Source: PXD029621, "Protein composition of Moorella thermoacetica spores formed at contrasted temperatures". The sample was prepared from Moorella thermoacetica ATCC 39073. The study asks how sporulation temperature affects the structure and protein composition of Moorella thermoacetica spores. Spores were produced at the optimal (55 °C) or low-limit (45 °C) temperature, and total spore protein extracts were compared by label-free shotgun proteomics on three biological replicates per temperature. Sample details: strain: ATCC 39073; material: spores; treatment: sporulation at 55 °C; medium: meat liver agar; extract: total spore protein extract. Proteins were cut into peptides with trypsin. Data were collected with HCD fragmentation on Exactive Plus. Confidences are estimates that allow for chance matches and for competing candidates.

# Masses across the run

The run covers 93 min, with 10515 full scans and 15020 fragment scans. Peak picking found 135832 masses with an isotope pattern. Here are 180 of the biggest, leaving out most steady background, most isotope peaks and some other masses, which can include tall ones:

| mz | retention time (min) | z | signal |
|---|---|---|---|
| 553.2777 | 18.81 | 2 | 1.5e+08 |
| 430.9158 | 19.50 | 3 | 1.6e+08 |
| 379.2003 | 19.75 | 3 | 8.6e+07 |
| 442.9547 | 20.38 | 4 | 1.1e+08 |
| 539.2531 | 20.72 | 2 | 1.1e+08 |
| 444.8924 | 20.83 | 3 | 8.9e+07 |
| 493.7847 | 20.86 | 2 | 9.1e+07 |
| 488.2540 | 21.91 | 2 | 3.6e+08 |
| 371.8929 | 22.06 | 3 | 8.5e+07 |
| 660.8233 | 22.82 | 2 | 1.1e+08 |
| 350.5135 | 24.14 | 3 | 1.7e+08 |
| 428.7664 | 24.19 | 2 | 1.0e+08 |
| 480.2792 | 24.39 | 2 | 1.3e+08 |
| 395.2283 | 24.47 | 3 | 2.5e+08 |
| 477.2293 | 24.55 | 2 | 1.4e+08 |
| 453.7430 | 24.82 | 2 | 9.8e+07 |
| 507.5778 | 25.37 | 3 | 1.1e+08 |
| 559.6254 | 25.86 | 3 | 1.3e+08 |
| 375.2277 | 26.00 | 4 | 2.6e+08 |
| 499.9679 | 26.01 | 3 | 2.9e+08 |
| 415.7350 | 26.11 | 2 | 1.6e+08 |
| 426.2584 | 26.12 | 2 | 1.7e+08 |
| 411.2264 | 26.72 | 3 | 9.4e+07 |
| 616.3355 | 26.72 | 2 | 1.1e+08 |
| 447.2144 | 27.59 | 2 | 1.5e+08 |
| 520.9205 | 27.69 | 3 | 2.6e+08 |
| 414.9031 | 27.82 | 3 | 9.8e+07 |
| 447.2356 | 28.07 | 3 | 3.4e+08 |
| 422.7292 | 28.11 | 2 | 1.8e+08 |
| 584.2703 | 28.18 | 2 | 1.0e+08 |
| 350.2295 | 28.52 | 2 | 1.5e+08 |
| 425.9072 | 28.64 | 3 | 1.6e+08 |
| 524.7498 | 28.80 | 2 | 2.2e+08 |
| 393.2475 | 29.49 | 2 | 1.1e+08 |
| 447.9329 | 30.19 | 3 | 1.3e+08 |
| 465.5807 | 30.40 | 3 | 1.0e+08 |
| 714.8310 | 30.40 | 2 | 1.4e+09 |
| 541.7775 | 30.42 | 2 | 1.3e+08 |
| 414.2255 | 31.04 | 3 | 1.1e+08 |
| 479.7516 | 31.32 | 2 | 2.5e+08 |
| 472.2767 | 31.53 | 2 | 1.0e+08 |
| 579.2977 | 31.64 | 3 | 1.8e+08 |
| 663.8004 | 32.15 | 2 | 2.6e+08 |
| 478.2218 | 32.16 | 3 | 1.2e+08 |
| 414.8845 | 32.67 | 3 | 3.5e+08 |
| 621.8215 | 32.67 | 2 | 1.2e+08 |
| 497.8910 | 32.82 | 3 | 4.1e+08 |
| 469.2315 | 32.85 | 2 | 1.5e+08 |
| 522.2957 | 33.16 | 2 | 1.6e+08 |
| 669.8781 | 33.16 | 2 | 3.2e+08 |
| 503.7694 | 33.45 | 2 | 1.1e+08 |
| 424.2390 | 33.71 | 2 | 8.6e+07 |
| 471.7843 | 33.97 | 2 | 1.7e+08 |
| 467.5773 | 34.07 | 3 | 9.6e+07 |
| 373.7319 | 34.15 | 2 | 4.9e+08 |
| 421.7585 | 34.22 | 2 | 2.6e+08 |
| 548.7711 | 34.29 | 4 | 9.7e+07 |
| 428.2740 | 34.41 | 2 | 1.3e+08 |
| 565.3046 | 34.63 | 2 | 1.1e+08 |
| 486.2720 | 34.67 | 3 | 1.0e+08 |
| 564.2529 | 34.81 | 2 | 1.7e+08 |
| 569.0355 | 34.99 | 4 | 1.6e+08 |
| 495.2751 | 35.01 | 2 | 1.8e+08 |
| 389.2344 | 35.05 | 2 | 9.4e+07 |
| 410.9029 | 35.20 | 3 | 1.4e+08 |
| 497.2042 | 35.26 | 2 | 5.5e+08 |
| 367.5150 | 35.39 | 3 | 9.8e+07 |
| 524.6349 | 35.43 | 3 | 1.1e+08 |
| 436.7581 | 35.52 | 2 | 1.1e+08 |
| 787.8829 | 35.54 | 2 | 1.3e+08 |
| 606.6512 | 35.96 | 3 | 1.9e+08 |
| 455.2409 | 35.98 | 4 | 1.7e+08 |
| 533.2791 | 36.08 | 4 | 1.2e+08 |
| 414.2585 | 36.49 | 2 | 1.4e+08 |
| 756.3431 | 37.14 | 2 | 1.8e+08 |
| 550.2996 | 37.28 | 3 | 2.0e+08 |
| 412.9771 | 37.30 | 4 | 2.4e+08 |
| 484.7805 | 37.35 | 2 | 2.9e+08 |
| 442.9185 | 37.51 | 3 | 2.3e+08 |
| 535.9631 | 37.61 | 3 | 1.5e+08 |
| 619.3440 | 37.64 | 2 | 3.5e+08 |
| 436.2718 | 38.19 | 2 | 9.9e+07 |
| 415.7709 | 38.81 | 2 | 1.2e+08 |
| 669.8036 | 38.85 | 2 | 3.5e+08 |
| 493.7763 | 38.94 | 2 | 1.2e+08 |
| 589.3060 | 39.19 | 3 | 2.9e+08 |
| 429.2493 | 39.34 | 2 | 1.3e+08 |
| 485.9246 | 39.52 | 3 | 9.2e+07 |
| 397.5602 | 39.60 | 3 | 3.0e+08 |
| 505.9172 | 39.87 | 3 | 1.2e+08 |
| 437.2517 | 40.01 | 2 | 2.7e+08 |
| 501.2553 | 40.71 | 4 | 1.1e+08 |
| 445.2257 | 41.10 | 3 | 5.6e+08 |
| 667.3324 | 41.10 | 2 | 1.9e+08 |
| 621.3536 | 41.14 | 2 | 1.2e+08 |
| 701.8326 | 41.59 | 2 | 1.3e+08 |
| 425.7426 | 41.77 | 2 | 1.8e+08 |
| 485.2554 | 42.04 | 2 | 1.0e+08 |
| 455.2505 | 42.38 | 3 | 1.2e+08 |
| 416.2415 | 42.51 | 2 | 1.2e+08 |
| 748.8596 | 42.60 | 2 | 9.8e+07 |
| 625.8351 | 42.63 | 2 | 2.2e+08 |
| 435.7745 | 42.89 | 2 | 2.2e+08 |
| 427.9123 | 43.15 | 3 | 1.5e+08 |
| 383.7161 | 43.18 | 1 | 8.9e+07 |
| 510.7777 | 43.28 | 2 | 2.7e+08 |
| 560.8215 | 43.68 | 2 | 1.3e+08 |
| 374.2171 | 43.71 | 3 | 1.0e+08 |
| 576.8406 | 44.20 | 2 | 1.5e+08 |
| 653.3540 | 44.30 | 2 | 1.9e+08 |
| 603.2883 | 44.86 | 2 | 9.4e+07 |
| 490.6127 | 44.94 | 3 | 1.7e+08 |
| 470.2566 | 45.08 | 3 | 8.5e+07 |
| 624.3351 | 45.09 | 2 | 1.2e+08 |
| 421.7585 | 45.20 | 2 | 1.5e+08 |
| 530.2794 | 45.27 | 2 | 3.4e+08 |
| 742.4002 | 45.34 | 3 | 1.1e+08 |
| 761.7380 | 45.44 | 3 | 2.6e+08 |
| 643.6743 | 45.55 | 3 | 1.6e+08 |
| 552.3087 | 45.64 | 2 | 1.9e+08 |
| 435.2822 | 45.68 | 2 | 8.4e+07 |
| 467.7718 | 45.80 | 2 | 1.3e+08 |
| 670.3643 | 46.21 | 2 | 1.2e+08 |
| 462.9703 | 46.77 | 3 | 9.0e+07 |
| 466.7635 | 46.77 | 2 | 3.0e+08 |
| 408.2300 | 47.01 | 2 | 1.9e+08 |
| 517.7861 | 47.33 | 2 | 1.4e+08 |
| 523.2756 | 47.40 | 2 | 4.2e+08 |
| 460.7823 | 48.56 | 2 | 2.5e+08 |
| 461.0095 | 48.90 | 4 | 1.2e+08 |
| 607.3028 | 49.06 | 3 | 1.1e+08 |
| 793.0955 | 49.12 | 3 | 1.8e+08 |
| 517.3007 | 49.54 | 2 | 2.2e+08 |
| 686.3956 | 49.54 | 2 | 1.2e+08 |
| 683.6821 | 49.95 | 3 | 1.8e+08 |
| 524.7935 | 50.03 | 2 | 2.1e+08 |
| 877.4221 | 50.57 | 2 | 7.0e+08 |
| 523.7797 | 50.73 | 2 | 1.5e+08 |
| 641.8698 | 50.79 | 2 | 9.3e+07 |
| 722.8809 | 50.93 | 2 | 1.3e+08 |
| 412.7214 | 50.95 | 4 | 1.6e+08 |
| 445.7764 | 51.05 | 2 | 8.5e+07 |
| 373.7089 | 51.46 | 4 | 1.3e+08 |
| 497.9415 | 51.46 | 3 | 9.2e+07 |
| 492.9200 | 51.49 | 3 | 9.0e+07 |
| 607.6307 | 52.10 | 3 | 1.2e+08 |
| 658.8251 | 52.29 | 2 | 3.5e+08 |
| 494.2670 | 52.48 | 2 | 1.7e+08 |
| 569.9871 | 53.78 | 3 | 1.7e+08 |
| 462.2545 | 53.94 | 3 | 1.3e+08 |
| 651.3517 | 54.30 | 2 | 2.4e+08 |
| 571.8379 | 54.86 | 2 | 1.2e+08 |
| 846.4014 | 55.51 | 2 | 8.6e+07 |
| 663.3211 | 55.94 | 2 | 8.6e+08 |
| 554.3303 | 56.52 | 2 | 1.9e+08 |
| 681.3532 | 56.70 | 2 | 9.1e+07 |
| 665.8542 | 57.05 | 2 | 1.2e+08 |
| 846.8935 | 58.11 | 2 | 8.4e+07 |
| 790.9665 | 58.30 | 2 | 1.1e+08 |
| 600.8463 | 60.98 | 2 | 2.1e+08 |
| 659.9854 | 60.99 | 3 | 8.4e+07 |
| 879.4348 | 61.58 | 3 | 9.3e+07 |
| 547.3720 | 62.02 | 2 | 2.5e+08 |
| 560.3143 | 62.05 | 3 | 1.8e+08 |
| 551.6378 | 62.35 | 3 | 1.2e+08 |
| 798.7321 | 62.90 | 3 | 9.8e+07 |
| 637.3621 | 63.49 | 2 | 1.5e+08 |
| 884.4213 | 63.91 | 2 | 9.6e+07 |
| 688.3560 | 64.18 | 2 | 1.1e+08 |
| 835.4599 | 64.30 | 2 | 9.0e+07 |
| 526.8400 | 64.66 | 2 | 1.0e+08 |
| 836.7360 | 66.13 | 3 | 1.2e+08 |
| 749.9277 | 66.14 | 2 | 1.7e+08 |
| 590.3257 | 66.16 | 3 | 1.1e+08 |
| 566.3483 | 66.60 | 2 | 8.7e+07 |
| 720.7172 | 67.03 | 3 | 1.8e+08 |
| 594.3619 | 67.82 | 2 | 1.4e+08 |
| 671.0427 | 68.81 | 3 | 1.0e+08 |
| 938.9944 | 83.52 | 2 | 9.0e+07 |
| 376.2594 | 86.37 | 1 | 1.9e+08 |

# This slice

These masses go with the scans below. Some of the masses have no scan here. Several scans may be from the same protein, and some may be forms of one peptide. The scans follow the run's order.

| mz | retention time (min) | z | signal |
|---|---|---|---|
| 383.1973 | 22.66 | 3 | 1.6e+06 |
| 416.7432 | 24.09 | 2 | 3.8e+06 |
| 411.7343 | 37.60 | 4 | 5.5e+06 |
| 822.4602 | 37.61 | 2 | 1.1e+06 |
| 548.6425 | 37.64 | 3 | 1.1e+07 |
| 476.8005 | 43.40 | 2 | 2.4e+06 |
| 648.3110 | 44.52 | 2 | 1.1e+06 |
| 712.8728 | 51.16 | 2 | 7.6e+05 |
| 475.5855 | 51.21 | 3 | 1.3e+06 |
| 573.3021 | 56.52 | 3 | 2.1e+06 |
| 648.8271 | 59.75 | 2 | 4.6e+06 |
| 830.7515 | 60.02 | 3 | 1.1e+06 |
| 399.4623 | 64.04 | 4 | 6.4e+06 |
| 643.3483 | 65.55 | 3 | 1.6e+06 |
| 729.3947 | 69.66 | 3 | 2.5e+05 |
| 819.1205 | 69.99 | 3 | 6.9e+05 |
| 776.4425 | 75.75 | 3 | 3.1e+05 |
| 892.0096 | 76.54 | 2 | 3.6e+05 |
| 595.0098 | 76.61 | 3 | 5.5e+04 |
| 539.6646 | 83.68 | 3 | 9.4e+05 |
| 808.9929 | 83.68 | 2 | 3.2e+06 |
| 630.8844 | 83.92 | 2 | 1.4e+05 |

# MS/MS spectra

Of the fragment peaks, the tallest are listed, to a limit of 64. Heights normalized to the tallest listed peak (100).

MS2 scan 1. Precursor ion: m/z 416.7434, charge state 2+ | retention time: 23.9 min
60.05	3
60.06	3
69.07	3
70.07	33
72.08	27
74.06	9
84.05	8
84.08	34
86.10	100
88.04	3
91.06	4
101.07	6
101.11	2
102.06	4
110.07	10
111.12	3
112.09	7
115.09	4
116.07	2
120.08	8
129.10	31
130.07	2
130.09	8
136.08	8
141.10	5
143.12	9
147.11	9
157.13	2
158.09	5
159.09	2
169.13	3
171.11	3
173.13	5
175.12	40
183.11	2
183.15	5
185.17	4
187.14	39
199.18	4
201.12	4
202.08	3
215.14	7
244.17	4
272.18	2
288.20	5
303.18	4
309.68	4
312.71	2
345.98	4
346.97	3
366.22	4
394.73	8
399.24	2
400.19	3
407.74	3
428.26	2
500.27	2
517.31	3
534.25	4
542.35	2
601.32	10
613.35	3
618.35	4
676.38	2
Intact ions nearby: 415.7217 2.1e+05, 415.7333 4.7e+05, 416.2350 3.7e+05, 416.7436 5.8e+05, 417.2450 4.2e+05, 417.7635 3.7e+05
Best candidate: no reliable match

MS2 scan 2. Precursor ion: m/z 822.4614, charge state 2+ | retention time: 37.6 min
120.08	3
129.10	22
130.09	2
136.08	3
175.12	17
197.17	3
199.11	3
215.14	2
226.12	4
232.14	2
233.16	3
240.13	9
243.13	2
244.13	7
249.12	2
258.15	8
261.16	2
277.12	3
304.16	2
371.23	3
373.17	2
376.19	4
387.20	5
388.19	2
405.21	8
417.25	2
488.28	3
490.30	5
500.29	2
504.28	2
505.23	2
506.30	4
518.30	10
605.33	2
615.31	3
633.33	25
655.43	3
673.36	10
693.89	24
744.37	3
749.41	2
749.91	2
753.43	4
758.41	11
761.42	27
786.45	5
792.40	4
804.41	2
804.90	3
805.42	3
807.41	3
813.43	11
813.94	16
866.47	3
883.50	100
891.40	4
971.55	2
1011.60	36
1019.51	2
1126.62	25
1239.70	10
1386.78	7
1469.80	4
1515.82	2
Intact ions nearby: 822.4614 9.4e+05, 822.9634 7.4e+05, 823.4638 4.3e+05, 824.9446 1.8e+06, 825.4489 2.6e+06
Best candidate: KEFLDKPIGQAIER
Posterior probability: 99%
From: Transcriptional regulator, AbrB family (Moth_0083, Q2RMB7)
Fragment annotation:
- y1 +R, 175.12
- y2 +E, 304.16
- y3 +I, 417.25
- y4 +A, 488.28
- y6 +GQ, 673.36
- y7 +I, 786.45
- y8 +P, 883.50
- y9 +K, 1011.60
- y9²⁺, 506.30
- y10 +D, 1126.62
- y11 +L, 1239.70
- y12 +F, 1386.78
- y12²⁺, 693.89
- y13 +E, 1515.82
- y13²⁺, 758.41
- b2 +KE, 258.15
- b3 +F, 405.21
- b4 +L, 518.30
- b5 +D, 633.33
- b6 +K, 761.42
- b8 +PI, 971.55
- b13, 1469.80
- y8-NH3, 866.47
- y13-H2O²⁺, 749.41
- y13-NH3²⁺, 749.91
- b2-H2O, 240.13
- b3-H2O, 387.20
- b3-NH3, 388.19
- b4-H2O, 500.29
- b5-H2O, 615.31
- b11-H2O²⁺, 605.33
- a4, 490.30
- internal-IE-CO, 215.14
- internal-FL-CO, 233.16
- internal-IE, 243.13
- internal-DK, 244.13
- internal-EF-CO, 249.12
- internal-FL, 261.16
- internal-EF, 277.12
- internal-FLD, 376.19
- internal-FLDK, 504.28
- internal-EFLD, 505.23
- imm. F, 120.08

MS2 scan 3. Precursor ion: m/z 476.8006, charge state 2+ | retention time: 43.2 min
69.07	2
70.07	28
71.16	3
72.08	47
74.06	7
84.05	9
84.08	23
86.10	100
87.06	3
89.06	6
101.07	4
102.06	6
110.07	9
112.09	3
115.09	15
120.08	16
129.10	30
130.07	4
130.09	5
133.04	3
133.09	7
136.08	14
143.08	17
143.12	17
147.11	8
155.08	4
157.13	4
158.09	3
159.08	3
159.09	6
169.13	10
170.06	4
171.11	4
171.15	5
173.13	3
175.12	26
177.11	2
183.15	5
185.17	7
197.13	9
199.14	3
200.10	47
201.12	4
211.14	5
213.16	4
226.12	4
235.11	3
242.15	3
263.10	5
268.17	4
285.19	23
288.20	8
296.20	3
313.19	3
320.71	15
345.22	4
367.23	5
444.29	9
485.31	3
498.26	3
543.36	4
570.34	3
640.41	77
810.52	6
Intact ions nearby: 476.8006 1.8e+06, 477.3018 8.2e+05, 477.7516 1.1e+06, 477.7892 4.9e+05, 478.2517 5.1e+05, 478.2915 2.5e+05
Best candidate: AAGLPVVAVR
Posterior probability: 99%
From: 1,2-diacylglycerol 3-glucosyltransferase (Moth_1133, Q2RJE2)
Fragment annotation:
- y1 +R, 175.12
- y3 +AV, 345.22
- y4 +V, 444.29
- y5 +V, 543.36
- y6 +P, 640.41
- y6²⁺, 320.71
- y8 +GL, 810.52
- b2 +AA, 143.08
- b3 +G, 200.10
- b4 +L, 313.19
- y1-NH3, 158.09
- a2, 115.09
- a4, 285.19
- internal-GL-CO, 143.12
- internal-PV-CO, 169.13
- internal-GL, 171.11
- internal-VV-CO, 171.15
- internal-LP-CO, 183.15
- internal-PV, 197.13
- internal-VV, 199.14
- internal-LP, 211.14
- internal-AGL, 242.15
- internal-GLP, 268.17
- internal-PVV, 296.20
- internal-GLPV, 367.23
- imm. P, 70.07
- imm. V, 72.08
- imm. L/I, 86.10
- imm. R-NH3, 112.09

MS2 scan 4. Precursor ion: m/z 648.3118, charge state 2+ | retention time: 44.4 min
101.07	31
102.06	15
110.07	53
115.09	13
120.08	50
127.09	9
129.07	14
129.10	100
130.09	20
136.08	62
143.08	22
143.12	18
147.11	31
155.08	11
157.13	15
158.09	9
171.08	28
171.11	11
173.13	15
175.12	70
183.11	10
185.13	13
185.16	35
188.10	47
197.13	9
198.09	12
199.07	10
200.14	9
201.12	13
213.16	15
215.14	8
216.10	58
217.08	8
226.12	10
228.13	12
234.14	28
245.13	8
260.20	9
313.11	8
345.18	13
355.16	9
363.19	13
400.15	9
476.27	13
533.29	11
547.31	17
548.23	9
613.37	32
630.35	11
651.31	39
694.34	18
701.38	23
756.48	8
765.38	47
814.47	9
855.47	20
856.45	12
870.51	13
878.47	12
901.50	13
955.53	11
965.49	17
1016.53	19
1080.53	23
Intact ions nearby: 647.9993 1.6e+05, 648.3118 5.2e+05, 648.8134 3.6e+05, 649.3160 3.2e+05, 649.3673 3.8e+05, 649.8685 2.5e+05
Best candidate: NTDSLAM(ox)ALESK
Posterior probability: 99%
From: Cobalt transport protein (Moth_0708, Q2RKL3)
Fragment annotation:
- y1 +K, 147.11
- y2 +S, 234.14
- y3 +E, 363.19
- y4 +L, 476.27
- y5 +A, 547.31
- y6 +M(ox), 694.34
- y7 +A, 765.38
- y8 +L, 878.47
- y9 +S, 965.49
- y10 +D, 1080.53
- b2 +NT, 216.10
- y1-H2O, 129.10
- y1-NH3, 130.09
- y3-H2O, 345.18
- y6-CH4SO, 630.35
- y7-CH4SO, 701.38
- y9-CH4SO, 901.50
- y10-CH4SO, 1016.53
- b2-H2O, 198.09
- b2-NH3, 199.07
- b3-H2O, 313.11
- b4-H2O, 400.15
- a2, 188.10
- imm. E, 102.06

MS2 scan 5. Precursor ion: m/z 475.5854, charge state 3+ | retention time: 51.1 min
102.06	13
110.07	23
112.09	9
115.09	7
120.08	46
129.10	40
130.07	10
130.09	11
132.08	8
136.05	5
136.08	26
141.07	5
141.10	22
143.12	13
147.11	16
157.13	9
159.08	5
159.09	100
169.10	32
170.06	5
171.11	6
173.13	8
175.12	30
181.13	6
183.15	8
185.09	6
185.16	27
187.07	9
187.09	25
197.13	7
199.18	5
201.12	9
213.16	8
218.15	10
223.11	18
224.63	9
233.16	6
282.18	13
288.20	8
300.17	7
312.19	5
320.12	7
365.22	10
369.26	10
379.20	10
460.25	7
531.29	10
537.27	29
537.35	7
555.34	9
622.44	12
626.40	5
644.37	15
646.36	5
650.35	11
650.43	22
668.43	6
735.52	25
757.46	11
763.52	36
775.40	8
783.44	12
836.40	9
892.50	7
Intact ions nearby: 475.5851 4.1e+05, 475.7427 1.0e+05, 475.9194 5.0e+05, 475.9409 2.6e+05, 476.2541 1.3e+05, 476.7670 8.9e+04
Best candidate: KYSPIGELGDFAK
Posterior probability: 99%
From: Transcriptional regulator, AbrB family (Moth_0083, Q2RMB7)
Fragment annotation:
- y1 +K, 147.11
- y2 +A, 218.15
- y3 +F, 365.22
- y5 +GD, 537.27
- y6 +L, 650.35
- b3 +KYS, 379.20
- b7, 775.40
- y1-H2O, 129.10
- y1-NH3, 130.09
- y2-NH3, 201.12
- internal-GDF, 320.12
- imm. E, 102.06
- imm. F, 120.08
- imm. Y, 136.08

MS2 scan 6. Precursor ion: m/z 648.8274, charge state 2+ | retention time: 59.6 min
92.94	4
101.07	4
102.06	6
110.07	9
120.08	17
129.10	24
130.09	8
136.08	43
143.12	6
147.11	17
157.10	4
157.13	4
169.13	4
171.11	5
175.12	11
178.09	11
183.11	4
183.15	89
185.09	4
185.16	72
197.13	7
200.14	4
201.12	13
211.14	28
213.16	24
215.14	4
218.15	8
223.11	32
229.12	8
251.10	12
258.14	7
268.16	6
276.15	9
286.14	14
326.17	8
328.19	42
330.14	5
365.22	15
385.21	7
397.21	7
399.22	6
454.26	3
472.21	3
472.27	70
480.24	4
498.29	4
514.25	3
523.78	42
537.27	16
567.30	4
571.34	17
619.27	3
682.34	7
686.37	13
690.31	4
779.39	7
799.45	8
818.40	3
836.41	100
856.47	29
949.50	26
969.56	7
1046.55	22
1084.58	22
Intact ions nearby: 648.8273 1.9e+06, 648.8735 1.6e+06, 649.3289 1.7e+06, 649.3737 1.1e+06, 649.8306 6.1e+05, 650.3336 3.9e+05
Against scan 5, the neutral mass is about 128.09 Da lighter. Shared peaks include that scan's y1, y2, y3 and y5. Moved by the same mass: that scan's b3 to 251.10 (b2 here).
Best candidate: YSPIGELGDFAK
Posterior probability: 99%
From: Transcriptional regulator, AbrB family (Moth_0083, Q2RMB7)
Fragment annotation:
- y1 +K, 147.11
- y2 +A, 218.15
- y3 +F, 365.22
- y4 +D, 480.24
- y5 +G, 537.27
- y7 +EL, 779.39
- y8 +G, 836.41
- y9 +I, 949.50
- y10 +P, 1046.55
- y10²⁺, 523.78
- y11²⁺ +S, 567.30
- b2 +YS, 251.10
- y1-H2O, 129.10
- y1-NH3, 130.09
- y2-H2O, 200.14
- y2-NH3, 201.12
- y8-H2O, 818.40
- b3-H2O, 330.14
- a2, 223.11
- internal-PIG, 268.16
- internal-LGD, 286.14
- internal-PIGE, 397.21
- imm. E, 102.06
- imm. F, 120.08
- imm. Y, 136.08
Further peaks fit a co-eluting peptide: VIDLGIDVPVEK (2+, m/z 648.87): b2 213.16, y2 276.15, b3 328.19, y4 472.27, b5 498.29, y5 571.34, y6 686.37, y7 799.45, y8 856.47, y9 969.56, y10 1084.58

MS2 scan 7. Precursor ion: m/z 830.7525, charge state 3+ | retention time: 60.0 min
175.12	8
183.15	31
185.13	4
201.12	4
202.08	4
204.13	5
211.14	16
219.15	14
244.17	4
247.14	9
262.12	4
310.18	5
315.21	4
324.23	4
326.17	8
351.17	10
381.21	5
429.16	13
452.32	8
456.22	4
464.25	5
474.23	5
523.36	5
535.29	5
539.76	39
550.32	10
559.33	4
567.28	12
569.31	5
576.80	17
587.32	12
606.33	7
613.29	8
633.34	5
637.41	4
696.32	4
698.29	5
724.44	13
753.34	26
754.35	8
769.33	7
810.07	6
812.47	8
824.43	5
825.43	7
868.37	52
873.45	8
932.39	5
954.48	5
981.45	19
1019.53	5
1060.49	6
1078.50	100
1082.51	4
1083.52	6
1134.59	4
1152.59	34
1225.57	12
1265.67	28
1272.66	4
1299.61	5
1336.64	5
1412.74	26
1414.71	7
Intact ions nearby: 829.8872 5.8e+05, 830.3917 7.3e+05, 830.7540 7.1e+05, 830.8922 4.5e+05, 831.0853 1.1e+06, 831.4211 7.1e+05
Best candidate: KPLLANSPSEDLFPIDGEGEAYK
Posterior probability: 99%
From: Transcriptional regulator, AbrB family (Moth_0083, Q2RMB7)
Fragment annotation:
- y2 +YK, 310.18
- y3 +A, 381.21
- y5 +GE, 567.28
- y6 +E, 696.32
- y7 +G, 753.34
- y8 +D, 868.37
- y9 +I, 981.45
- y10 +P, 1078.50
- y10²⁺, 539.76
- y11 +F, 1225.57
- y11²⁺, 613.29
- b4, 452.32
- b5 +A, 523.36
- b6 +N, 637.41
- b7 +S, 724.44
- b11, 1152.59
- b11²⁺, 576.80
- b12 +L, 1265.67
- b12²⁺, 633.34
- b13 +F, 1412.74
- y10-H2O, 1060.49
- internal-PL-CO, 183.15
- internal-LA, 185.13
- internal-NS, 202.08
- internal-PL, 211.14
- internal-PLL, 324.23
- internal-PID, 326.17
- internal-PSED, 429.16
Further peaks fit a co-eluting peptide: VFNSEEEAFAAIM(ox)GK (2+, m/z 829.89): y2 204.13, b2 247.14, y3 351.17, y4 464.25, y5 535.29, y6 606.33, y8 824.43, y10 1082.51

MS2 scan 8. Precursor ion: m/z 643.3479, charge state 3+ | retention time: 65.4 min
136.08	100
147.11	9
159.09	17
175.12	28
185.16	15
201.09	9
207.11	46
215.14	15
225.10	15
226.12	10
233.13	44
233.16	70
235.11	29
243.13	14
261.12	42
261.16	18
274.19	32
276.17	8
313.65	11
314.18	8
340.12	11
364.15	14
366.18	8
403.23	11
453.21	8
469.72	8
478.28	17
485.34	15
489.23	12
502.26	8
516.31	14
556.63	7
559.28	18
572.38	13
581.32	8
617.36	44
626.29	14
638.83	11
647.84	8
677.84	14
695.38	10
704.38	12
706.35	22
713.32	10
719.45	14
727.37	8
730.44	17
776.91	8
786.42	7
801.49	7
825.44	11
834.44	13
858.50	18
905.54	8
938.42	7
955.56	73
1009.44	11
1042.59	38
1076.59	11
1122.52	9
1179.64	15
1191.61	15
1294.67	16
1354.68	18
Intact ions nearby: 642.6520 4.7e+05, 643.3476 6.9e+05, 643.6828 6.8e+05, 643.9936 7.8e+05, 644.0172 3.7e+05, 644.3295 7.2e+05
Best candidate: unassigned
Some peaks fit a peptide that may have been co-isolated: YAELVYDGNWFSPLKK (3+, m/z 643.99): y1 147.11, b2 235.11, b3 364.15, y4 485.34, y5 572.38, y6 719.45, y9 1076.59, y10 1191.61, y11 1354.68

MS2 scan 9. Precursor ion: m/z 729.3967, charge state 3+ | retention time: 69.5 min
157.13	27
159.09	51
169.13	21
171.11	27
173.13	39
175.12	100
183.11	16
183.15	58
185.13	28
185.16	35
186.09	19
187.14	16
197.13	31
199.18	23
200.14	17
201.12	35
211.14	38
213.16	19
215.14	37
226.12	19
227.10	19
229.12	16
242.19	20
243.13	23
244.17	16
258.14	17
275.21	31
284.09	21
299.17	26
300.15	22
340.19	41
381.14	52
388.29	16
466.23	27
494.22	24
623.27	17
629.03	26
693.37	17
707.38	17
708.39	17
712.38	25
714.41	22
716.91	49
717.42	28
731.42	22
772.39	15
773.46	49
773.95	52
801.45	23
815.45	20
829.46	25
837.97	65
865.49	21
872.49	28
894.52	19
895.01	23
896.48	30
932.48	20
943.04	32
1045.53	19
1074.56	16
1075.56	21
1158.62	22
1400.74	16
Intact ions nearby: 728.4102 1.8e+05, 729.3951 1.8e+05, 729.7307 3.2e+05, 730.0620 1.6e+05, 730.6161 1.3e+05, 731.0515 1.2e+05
Best candidate: EGDPLEIFVDREGEVILKK
Posterior probability: 90%
From: Transcriptional regulator, AbrB family (Moth_0083, Q2RMB7)
Fragment annotation:
- y2 +KK, 275.21
- y3 +L, 388.29
- y12²⁺, 716.91
- y13²⁺ +I, 773.46
- y14²⁺ +E, 837.97
- y15²⁺ +L, 894.52
- y16²⁺ +P, 943.04
- y16³⁺, 629.03
- y12-NH3²⁺, 708.39
- y14-NH3²⁺, 829.46
- b3-H2O, 284.09
- b4-H2O, 381.14
- b5-H2O, 494.22
- b6-H2O, 623.27
- internal-PLE, 340.19
- y15²⁺ isotope, 895.01

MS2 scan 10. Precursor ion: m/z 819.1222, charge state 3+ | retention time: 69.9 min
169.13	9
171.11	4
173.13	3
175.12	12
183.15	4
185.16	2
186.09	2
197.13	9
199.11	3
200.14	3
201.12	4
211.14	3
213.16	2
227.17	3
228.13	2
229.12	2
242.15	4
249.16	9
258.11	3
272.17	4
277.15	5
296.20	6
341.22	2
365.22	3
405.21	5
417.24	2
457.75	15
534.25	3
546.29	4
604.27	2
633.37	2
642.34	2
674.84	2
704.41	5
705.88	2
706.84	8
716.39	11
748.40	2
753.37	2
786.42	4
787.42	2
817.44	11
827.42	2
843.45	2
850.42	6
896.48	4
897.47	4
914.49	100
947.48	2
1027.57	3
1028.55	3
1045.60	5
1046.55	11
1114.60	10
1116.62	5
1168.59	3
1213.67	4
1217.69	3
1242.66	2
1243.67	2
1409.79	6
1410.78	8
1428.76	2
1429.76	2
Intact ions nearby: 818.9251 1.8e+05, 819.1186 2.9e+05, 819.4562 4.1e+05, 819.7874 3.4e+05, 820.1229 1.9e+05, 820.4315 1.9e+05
Best candidate: YLQEN(deam)GLKVPVVSIPTGIELER
Posterior probability: 95%
From: 1,2-diacylglycerol 3-glucosyltransferase (Moth_1133, Q2RJE2)
Fragment annotation:
- y1 +R, 175.12
- y3 +LE, 417.24
- y4 +E, 546.29
- y6 +GI, 716.39
- y7 +T, 817.44
- y8 +P, 914.49
- y8²⁺, 457.75
- y9 +I, 1027.57
- y10 +S, 1114.60
- y11 +V, 1213.67
- y13 +PV, 1409.79
- b2 +YL, 277.15
- b3 +Q, 405.21
- b4 +E, 534.25
- b8, 947.48
- b9 +V, 1046.55
- b11 +PV, 1242.66
- b13 +VS, 1428.76
- y5-NH3, 642.34
- y8-H2O, 896.48
- y8-NH3, 897.47
- b13-H2O²⁺, 705.88
- a2, 249.16
- internal-VP-CO, 169.13
- internal-GL, 171.11
- internal-SI-CO, 173.13
- internal-IP-CO, 183.15
- internal-VP, 197.13
- internal-PT, 199.11
- internal-SI, 201.12
- internal-IP, 211.14
- internal-LQ, 242.15
- internal-QE, 258.11
- internal-VPV, 296.20
- b11 isotope, 1243.67
- b13 isotope, 1429.76

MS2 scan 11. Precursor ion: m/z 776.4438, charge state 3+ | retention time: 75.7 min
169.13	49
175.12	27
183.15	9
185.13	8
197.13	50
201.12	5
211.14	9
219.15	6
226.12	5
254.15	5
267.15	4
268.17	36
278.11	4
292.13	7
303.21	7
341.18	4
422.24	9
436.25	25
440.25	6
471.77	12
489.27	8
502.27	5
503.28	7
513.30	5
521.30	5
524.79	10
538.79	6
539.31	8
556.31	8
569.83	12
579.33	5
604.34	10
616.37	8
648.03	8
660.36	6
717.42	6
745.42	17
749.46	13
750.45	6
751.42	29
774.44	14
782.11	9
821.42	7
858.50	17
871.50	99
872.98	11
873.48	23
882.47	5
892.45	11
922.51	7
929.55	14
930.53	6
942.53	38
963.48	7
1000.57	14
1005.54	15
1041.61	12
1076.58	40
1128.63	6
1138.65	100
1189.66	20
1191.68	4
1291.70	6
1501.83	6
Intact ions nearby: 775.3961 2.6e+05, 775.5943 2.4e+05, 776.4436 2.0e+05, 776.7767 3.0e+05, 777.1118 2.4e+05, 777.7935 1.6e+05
Best candidate: APTFKEFALAIPVAPGLTNTLR
Posterior probability: 99%
From: 1,2-diacylglycerol 3-glucosyltransferase (Moth_1133, Q2RJE2)
Fragment annotation:
- y1 +R, 175.12
- y5, 604.34
- y6 +L, 717.42
- y7 +G, 774.44
- y8 +P, 871.50
- y8²⁺, 436.25
- y9 +A, 942.53
- y9²⁺, 471.77
- y10 +V, 1041.61
- y10²⁺, 521.30
- y11 +P, 1138.65
- y11²⁺, 569.83
- y21²⁺, 1128.63
- b7, 821.42
- b8 +A, 892.45
- b9 +L, 1005.54
- b9²⁺, 503.28
- b10 +A, 1076.58
- b10²⁺, 538.79
- b11 +I, 1189.66
- internal-PV-CO, 169.13
- internal-IP-CO, 183.15
- internal-AL, 185.13
- internal-PV, 197.13
- internal-IP, 211.14
- internal-APG, 226.12
- internal-PVA, 268.17
- internal-PVAPG, 422.24

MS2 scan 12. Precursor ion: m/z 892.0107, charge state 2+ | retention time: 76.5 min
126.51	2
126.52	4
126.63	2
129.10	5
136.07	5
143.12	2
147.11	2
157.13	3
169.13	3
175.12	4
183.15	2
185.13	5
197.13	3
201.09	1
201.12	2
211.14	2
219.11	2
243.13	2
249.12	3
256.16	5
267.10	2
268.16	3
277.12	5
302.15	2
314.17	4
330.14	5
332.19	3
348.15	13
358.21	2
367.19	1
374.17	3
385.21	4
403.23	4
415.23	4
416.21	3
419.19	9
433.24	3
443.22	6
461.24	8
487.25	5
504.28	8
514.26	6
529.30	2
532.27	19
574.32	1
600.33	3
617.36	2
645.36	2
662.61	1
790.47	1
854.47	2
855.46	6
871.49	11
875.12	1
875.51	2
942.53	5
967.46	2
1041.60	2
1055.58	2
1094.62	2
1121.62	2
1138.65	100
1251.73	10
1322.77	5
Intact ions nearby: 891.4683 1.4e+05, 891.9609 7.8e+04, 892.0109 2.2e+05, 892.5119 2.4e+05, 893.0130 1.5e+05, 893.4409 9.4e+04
Compared with scan 11, the neutral mass is about 544.30 Da lighter. Recurring here: that scan's y1, y8, y9, y10 and y11. Shifted by that mass: scan 11's b7 to 277.12 (b2 here), b8 to 348.15 (b3 here), b9 to 461.24 (b4 here), b10 to 532.27 (b5 here), b11 to 645.36 (b6 here).
Best candidate: EFALAIPVAPGLTNTLR
Posterior probability: 99%
From: 1,2-diacylglycerol 3-glucosyltransferase (Moth_1133, Q2RJE2)
Fragment annotation:
- y1 +R, 175.12
- y8, 871.49
- y9 +A, 942.53
- y10 +V, 1041.60
- y11 +P, 1138.65
- y12 +I, 1251.73
- y13 +A, 1322.77
- b2 +EF, 277.12
- b3 +A, 348.15
- b4 +L, 461.24
- b5 +A, 532.27
- b6 +I, 645.36
- y8-NH3, 854.47
- y11-NH3, 1121.62
- y12-H2O²⁺, 617.36
- b3-H2O, 330.14
- b4-H2O, 443.22
- b5-H2O, 514.26
- a2, 249.12
- a4, 433.24
- a5, 504.28
- internal-AL-CO, 157.13
- internal-PV-CO, 169.13
- internal-IP-CO, 183.15
- internal-AL, 185.13
- internal-PV, 197.13
- internal-IP, 211.14
- internal-FA, 219.11
- internal-ALA, 256.16
- internal-PVA, 268.16
- internal-FAL, 332.19
- internal-FALA, 403.23

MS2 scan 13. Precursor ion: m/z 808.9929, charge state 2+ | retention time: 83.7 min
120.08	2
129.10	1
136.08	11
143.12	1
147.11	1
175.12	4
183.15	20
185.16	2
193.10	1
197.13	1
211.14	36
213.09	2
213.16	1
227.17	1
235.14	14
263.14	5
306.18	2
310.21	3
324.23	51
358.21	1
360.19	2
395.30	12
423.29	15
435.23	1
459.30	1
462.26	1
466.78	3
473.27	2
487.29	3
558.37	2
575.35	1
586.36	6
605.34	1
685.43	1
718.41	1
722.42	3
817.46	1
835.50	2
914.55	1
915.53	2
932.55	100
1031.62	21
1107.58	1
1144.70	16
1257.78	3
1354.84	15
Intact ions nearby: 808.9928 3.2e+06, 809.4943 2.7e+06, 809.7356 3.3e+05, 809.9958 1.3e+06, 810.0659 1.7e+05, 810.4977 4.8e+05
Best candidate: YVPLLVPIFLSSIR
Posterior probability: 99%
From: Cobalt transport protein (Moth_0708, Q2RKL3)
Fragment annotation:
- y1 +R, 175.12
- y4 +SSI, 462.26
- y5 +L, 575.35
- y6 +F, 722.42
- y7 +I, 835.50
- y8 +P, 932.55
- y8²⁺, 466.78
- y9 +V, 1031.62
- y10 +L, 1144.70
- y11 +L, 1257.78
- y12 +P, 1354.84
- b2 +YV, 263.14
- b3 +P, 360.19
- b4 +L, 473.27
- b5 +L, 586.36
- b6 +V, 685.43
- y3-NH3, 358.21
- y8-H2O, 914.55
- y8-NH3, 915.53
- a2, 235.14
- internal-PL-CO, 183.15
- internal-LV-CO, 185.16
- internal-VP, 197.13
- internal-PL, 211.14
- internal-LV, 213.16
- internal-LL, 227.17
- internal-VPL, 310.21
- internal-PLL, 324.23
- internal-VPLL, 423.29
- imm. F, 120.08
- imm. Y, 136.08

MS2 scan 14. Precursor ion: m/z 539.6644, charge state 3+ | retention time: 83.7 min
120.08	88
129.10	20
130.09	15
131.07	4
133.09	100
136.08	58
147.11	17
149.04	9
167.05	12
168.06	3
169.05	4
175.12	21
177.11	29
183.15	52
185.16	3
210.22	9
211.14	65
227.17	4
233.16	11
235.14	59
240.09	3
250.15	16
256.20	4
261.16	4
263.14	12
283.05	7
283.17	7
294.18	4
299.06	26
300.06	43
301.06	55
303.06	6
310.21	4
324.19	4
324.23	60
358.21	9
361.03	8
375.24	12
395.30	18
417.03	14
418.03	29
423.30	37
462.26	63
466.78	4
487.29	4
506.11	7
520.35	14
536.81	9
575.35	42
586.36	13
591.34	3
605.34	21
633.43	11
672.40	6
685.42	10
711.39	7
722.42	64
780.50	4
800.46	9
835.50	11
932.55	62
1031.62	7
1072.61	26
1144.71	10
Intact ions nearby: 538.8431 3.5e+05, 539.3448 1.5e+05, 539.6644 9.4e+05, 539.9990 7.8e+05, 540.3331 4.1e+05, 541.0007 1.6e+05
Same neutral mass as scan 13, in a different charge state and at about the same time. Recurring here: scan 13's y4, y5, y6, y7, y8, y8²⁺, y9 and y10.
Best candidate: YVPLLVPIFLSSIR
Posterior probability: 99%
From: Cobalt transport protein (Moth_0708, Q2RKL3)
Fragment annotation:
- y1 +R, 175.12
- y3 +SI, 375.24
- y4 +S, 462.26
- y5 +L, 575.35
- y6 +F, 722.42
- y7 +I, 835.50
- y8 +P, 932.55
- y8²⁺, 466.78
- y9 +V, 1031.62
- y10 +L, 1144.71
- b2 +YV, 263.14
- b5 +PLL, 586.36
- b6 +V, 685.42
- y3-NH3, 358.21
- a2, 235.14
- internal-VPL, 310.21
- internal-PLL, 324.23
- internal-VPLL, 423.30
- internal-PLLVP, 520.35
- internal-PLLVPI, 633.43
- imm. F, 120.08
- imm. Y, 136.08

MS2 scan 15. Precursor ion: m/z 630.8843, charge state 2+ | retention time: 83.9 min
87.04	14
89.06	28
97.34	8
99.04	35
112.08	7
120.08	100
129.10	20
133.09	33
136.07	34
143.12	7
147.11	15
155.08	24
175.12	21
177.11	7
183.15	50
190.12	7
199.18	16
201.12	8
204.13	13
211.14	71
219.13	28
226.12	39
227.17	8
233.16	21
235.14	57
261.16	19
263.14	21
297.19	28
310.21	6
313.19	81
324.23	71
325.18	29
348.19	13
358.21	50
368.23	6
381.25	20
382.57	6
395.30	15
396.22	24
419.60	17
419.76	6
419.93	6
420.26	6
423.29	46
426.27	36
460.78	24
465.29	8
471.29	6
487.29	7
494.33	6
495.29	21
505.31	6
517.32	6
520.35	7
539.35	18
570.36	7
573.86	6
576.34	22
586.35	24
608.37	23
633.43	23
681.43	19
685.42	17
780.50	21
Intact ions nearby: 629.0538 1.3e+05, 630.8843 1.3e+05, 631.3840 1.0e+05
Against scan 13, the neutral mass is about 356.22 Da lighter. Shared peaks include that scan's b2, b5 and b6. Moved by the same mass: scan 13's y5 to 219.13 (y2 here), y8 to 576.34 (y5 here).
Best candidate: YVPLLVPIFLS
Posterior probability: 55%
From: Cobalt transport protein (Moth_0708, Q2RKL3), if the peptide is right
Fragment annotation:
- y2 +LS, 219.13
- y5 +PIF, 576.34
- b2 +YV, 263.14
- b5 +PLL, 586.35
- b6 +V, 685.42
- y2-H2O, 201.12
- y3-H2O, 348.19
- a2, 235.14
- internal-VPL, 310.21
- internal-PLL, 324.23
- internal-PIF, 358.21
- internal-VPLL, 423.29
- internal-PIFL, 471.29
- internal-PLLVP, 520.35
- internal-PLLVPI, 633.43
- imm. F, 120.08
- imm. Y, 136.07

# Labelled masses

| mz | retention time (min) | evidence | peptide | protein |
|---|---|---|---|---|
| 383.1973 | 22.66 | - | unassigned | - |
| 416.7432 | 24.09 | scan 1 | unassigned | - |
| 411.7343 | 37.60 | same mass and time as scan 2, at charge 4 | KEFLDKPIGQAIER | Transcriptional regulator, AbrB family (Q2RMB7) |
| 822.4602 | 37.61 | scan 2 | KEFLDKPIGQAIER | Transcriptional regulator, AbrB family (Q2RMB7) |
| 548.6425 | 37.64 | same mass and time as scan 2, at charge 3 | KEFLDKPIGQAIER | Transcriptional regulator, AbrB family (Q2RMB7) |
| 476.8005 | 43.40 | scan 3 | AAGLPVVAVR | 1,2-diacylglycerol 3-glucosyltransferase (Q2RJE2) |
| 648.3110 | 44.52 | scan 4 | NTDSLAM(ox)ALESK | Cobalt transport protein (Q2RKL3) |
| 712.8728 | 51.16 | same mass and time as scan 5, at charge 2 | KYSPIGELGDFAK | Transcriptional regulator, AbrB family (Q2RMB7) |
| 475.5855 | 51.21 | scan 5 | KYSPIGELGDFAK | Transcriptional regulator, AbrB family (Q2RMB7) |
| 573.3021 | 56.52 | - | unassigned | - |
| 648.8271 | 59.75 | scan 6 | YSPIGELGDFAK | Transcriptional regulator, AbrB family (Q2RMB7) |
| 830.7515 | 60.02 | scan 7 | KPLLANSPSEDLFPIDGEGEAYK | Transcriptional regulator, AbrB family (Q2RMB7) |
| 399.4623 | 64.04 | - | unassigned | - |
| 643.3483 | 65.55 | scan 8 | unassigned | - |
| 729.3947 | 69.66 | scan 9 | EGDPLEIFVDREGEVILKK | Transcriptional regulator, AbrB family (Q2RMB7) |
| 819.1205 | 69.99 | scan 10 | YLQEN(deam)GLKVPVVSIPTGIELER | 1,2-diacylglycerol 3-glucosyltransferase (Q2RJE2) |
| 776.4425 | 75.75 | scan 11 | APTFKEFALAIPVAPGLTNTLR | 1,2-diacylglycerol 3-glucosyltransferase (Q2RJE2) |
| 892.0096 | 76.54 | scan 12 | EFALAIPVAPGLTNTLR | 1,2-diacylglycerol 3-glucosyltransferase (Q2RJE2) |
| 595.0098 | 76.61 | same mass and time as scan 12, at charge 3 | EFALAIPVAPGLTNTLR | 1,2-diacylglycerol 3-glucosyltransferase (Q2RJE2) |
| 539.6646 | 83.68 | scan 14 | YVPLLVPIFLSSIR | Cobalt transport protein (Q2RKL3) |
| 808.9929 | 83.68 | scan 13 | YVPLLVPIFLSSIR | Cobalt transport protein (Q2RKL3) |
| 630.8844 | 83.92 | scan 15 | YVPLLVPIFLS (uncertain) | Cobalt transport protein (Q2RKL3), if the peptide is right |

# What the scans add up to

- Scans 2, 5, 6, 7 and 9: 5 peptides of Transcriptional regulator, AbrB family (Moth_0083, Q2RMB7). These scans cover residues 30-60, 91-104 and 110-132 of its 183 residues.
- Scans 3, 10, 11 and 12: 4 peptides of 1,2-diacylglycerol 3-glucosyltransferase (Moth_1133, Q2RJE2). These scans cover residues 59-80, 160-181 and 298-307 of its 377 residues.
- Scans 4, 13 and 14: 2 peptides of Cobalt transport protein (Moth_0708, Q2RKL3). These scans cover residues 184-209 of its 259 residues. Scan 15 may belong here too.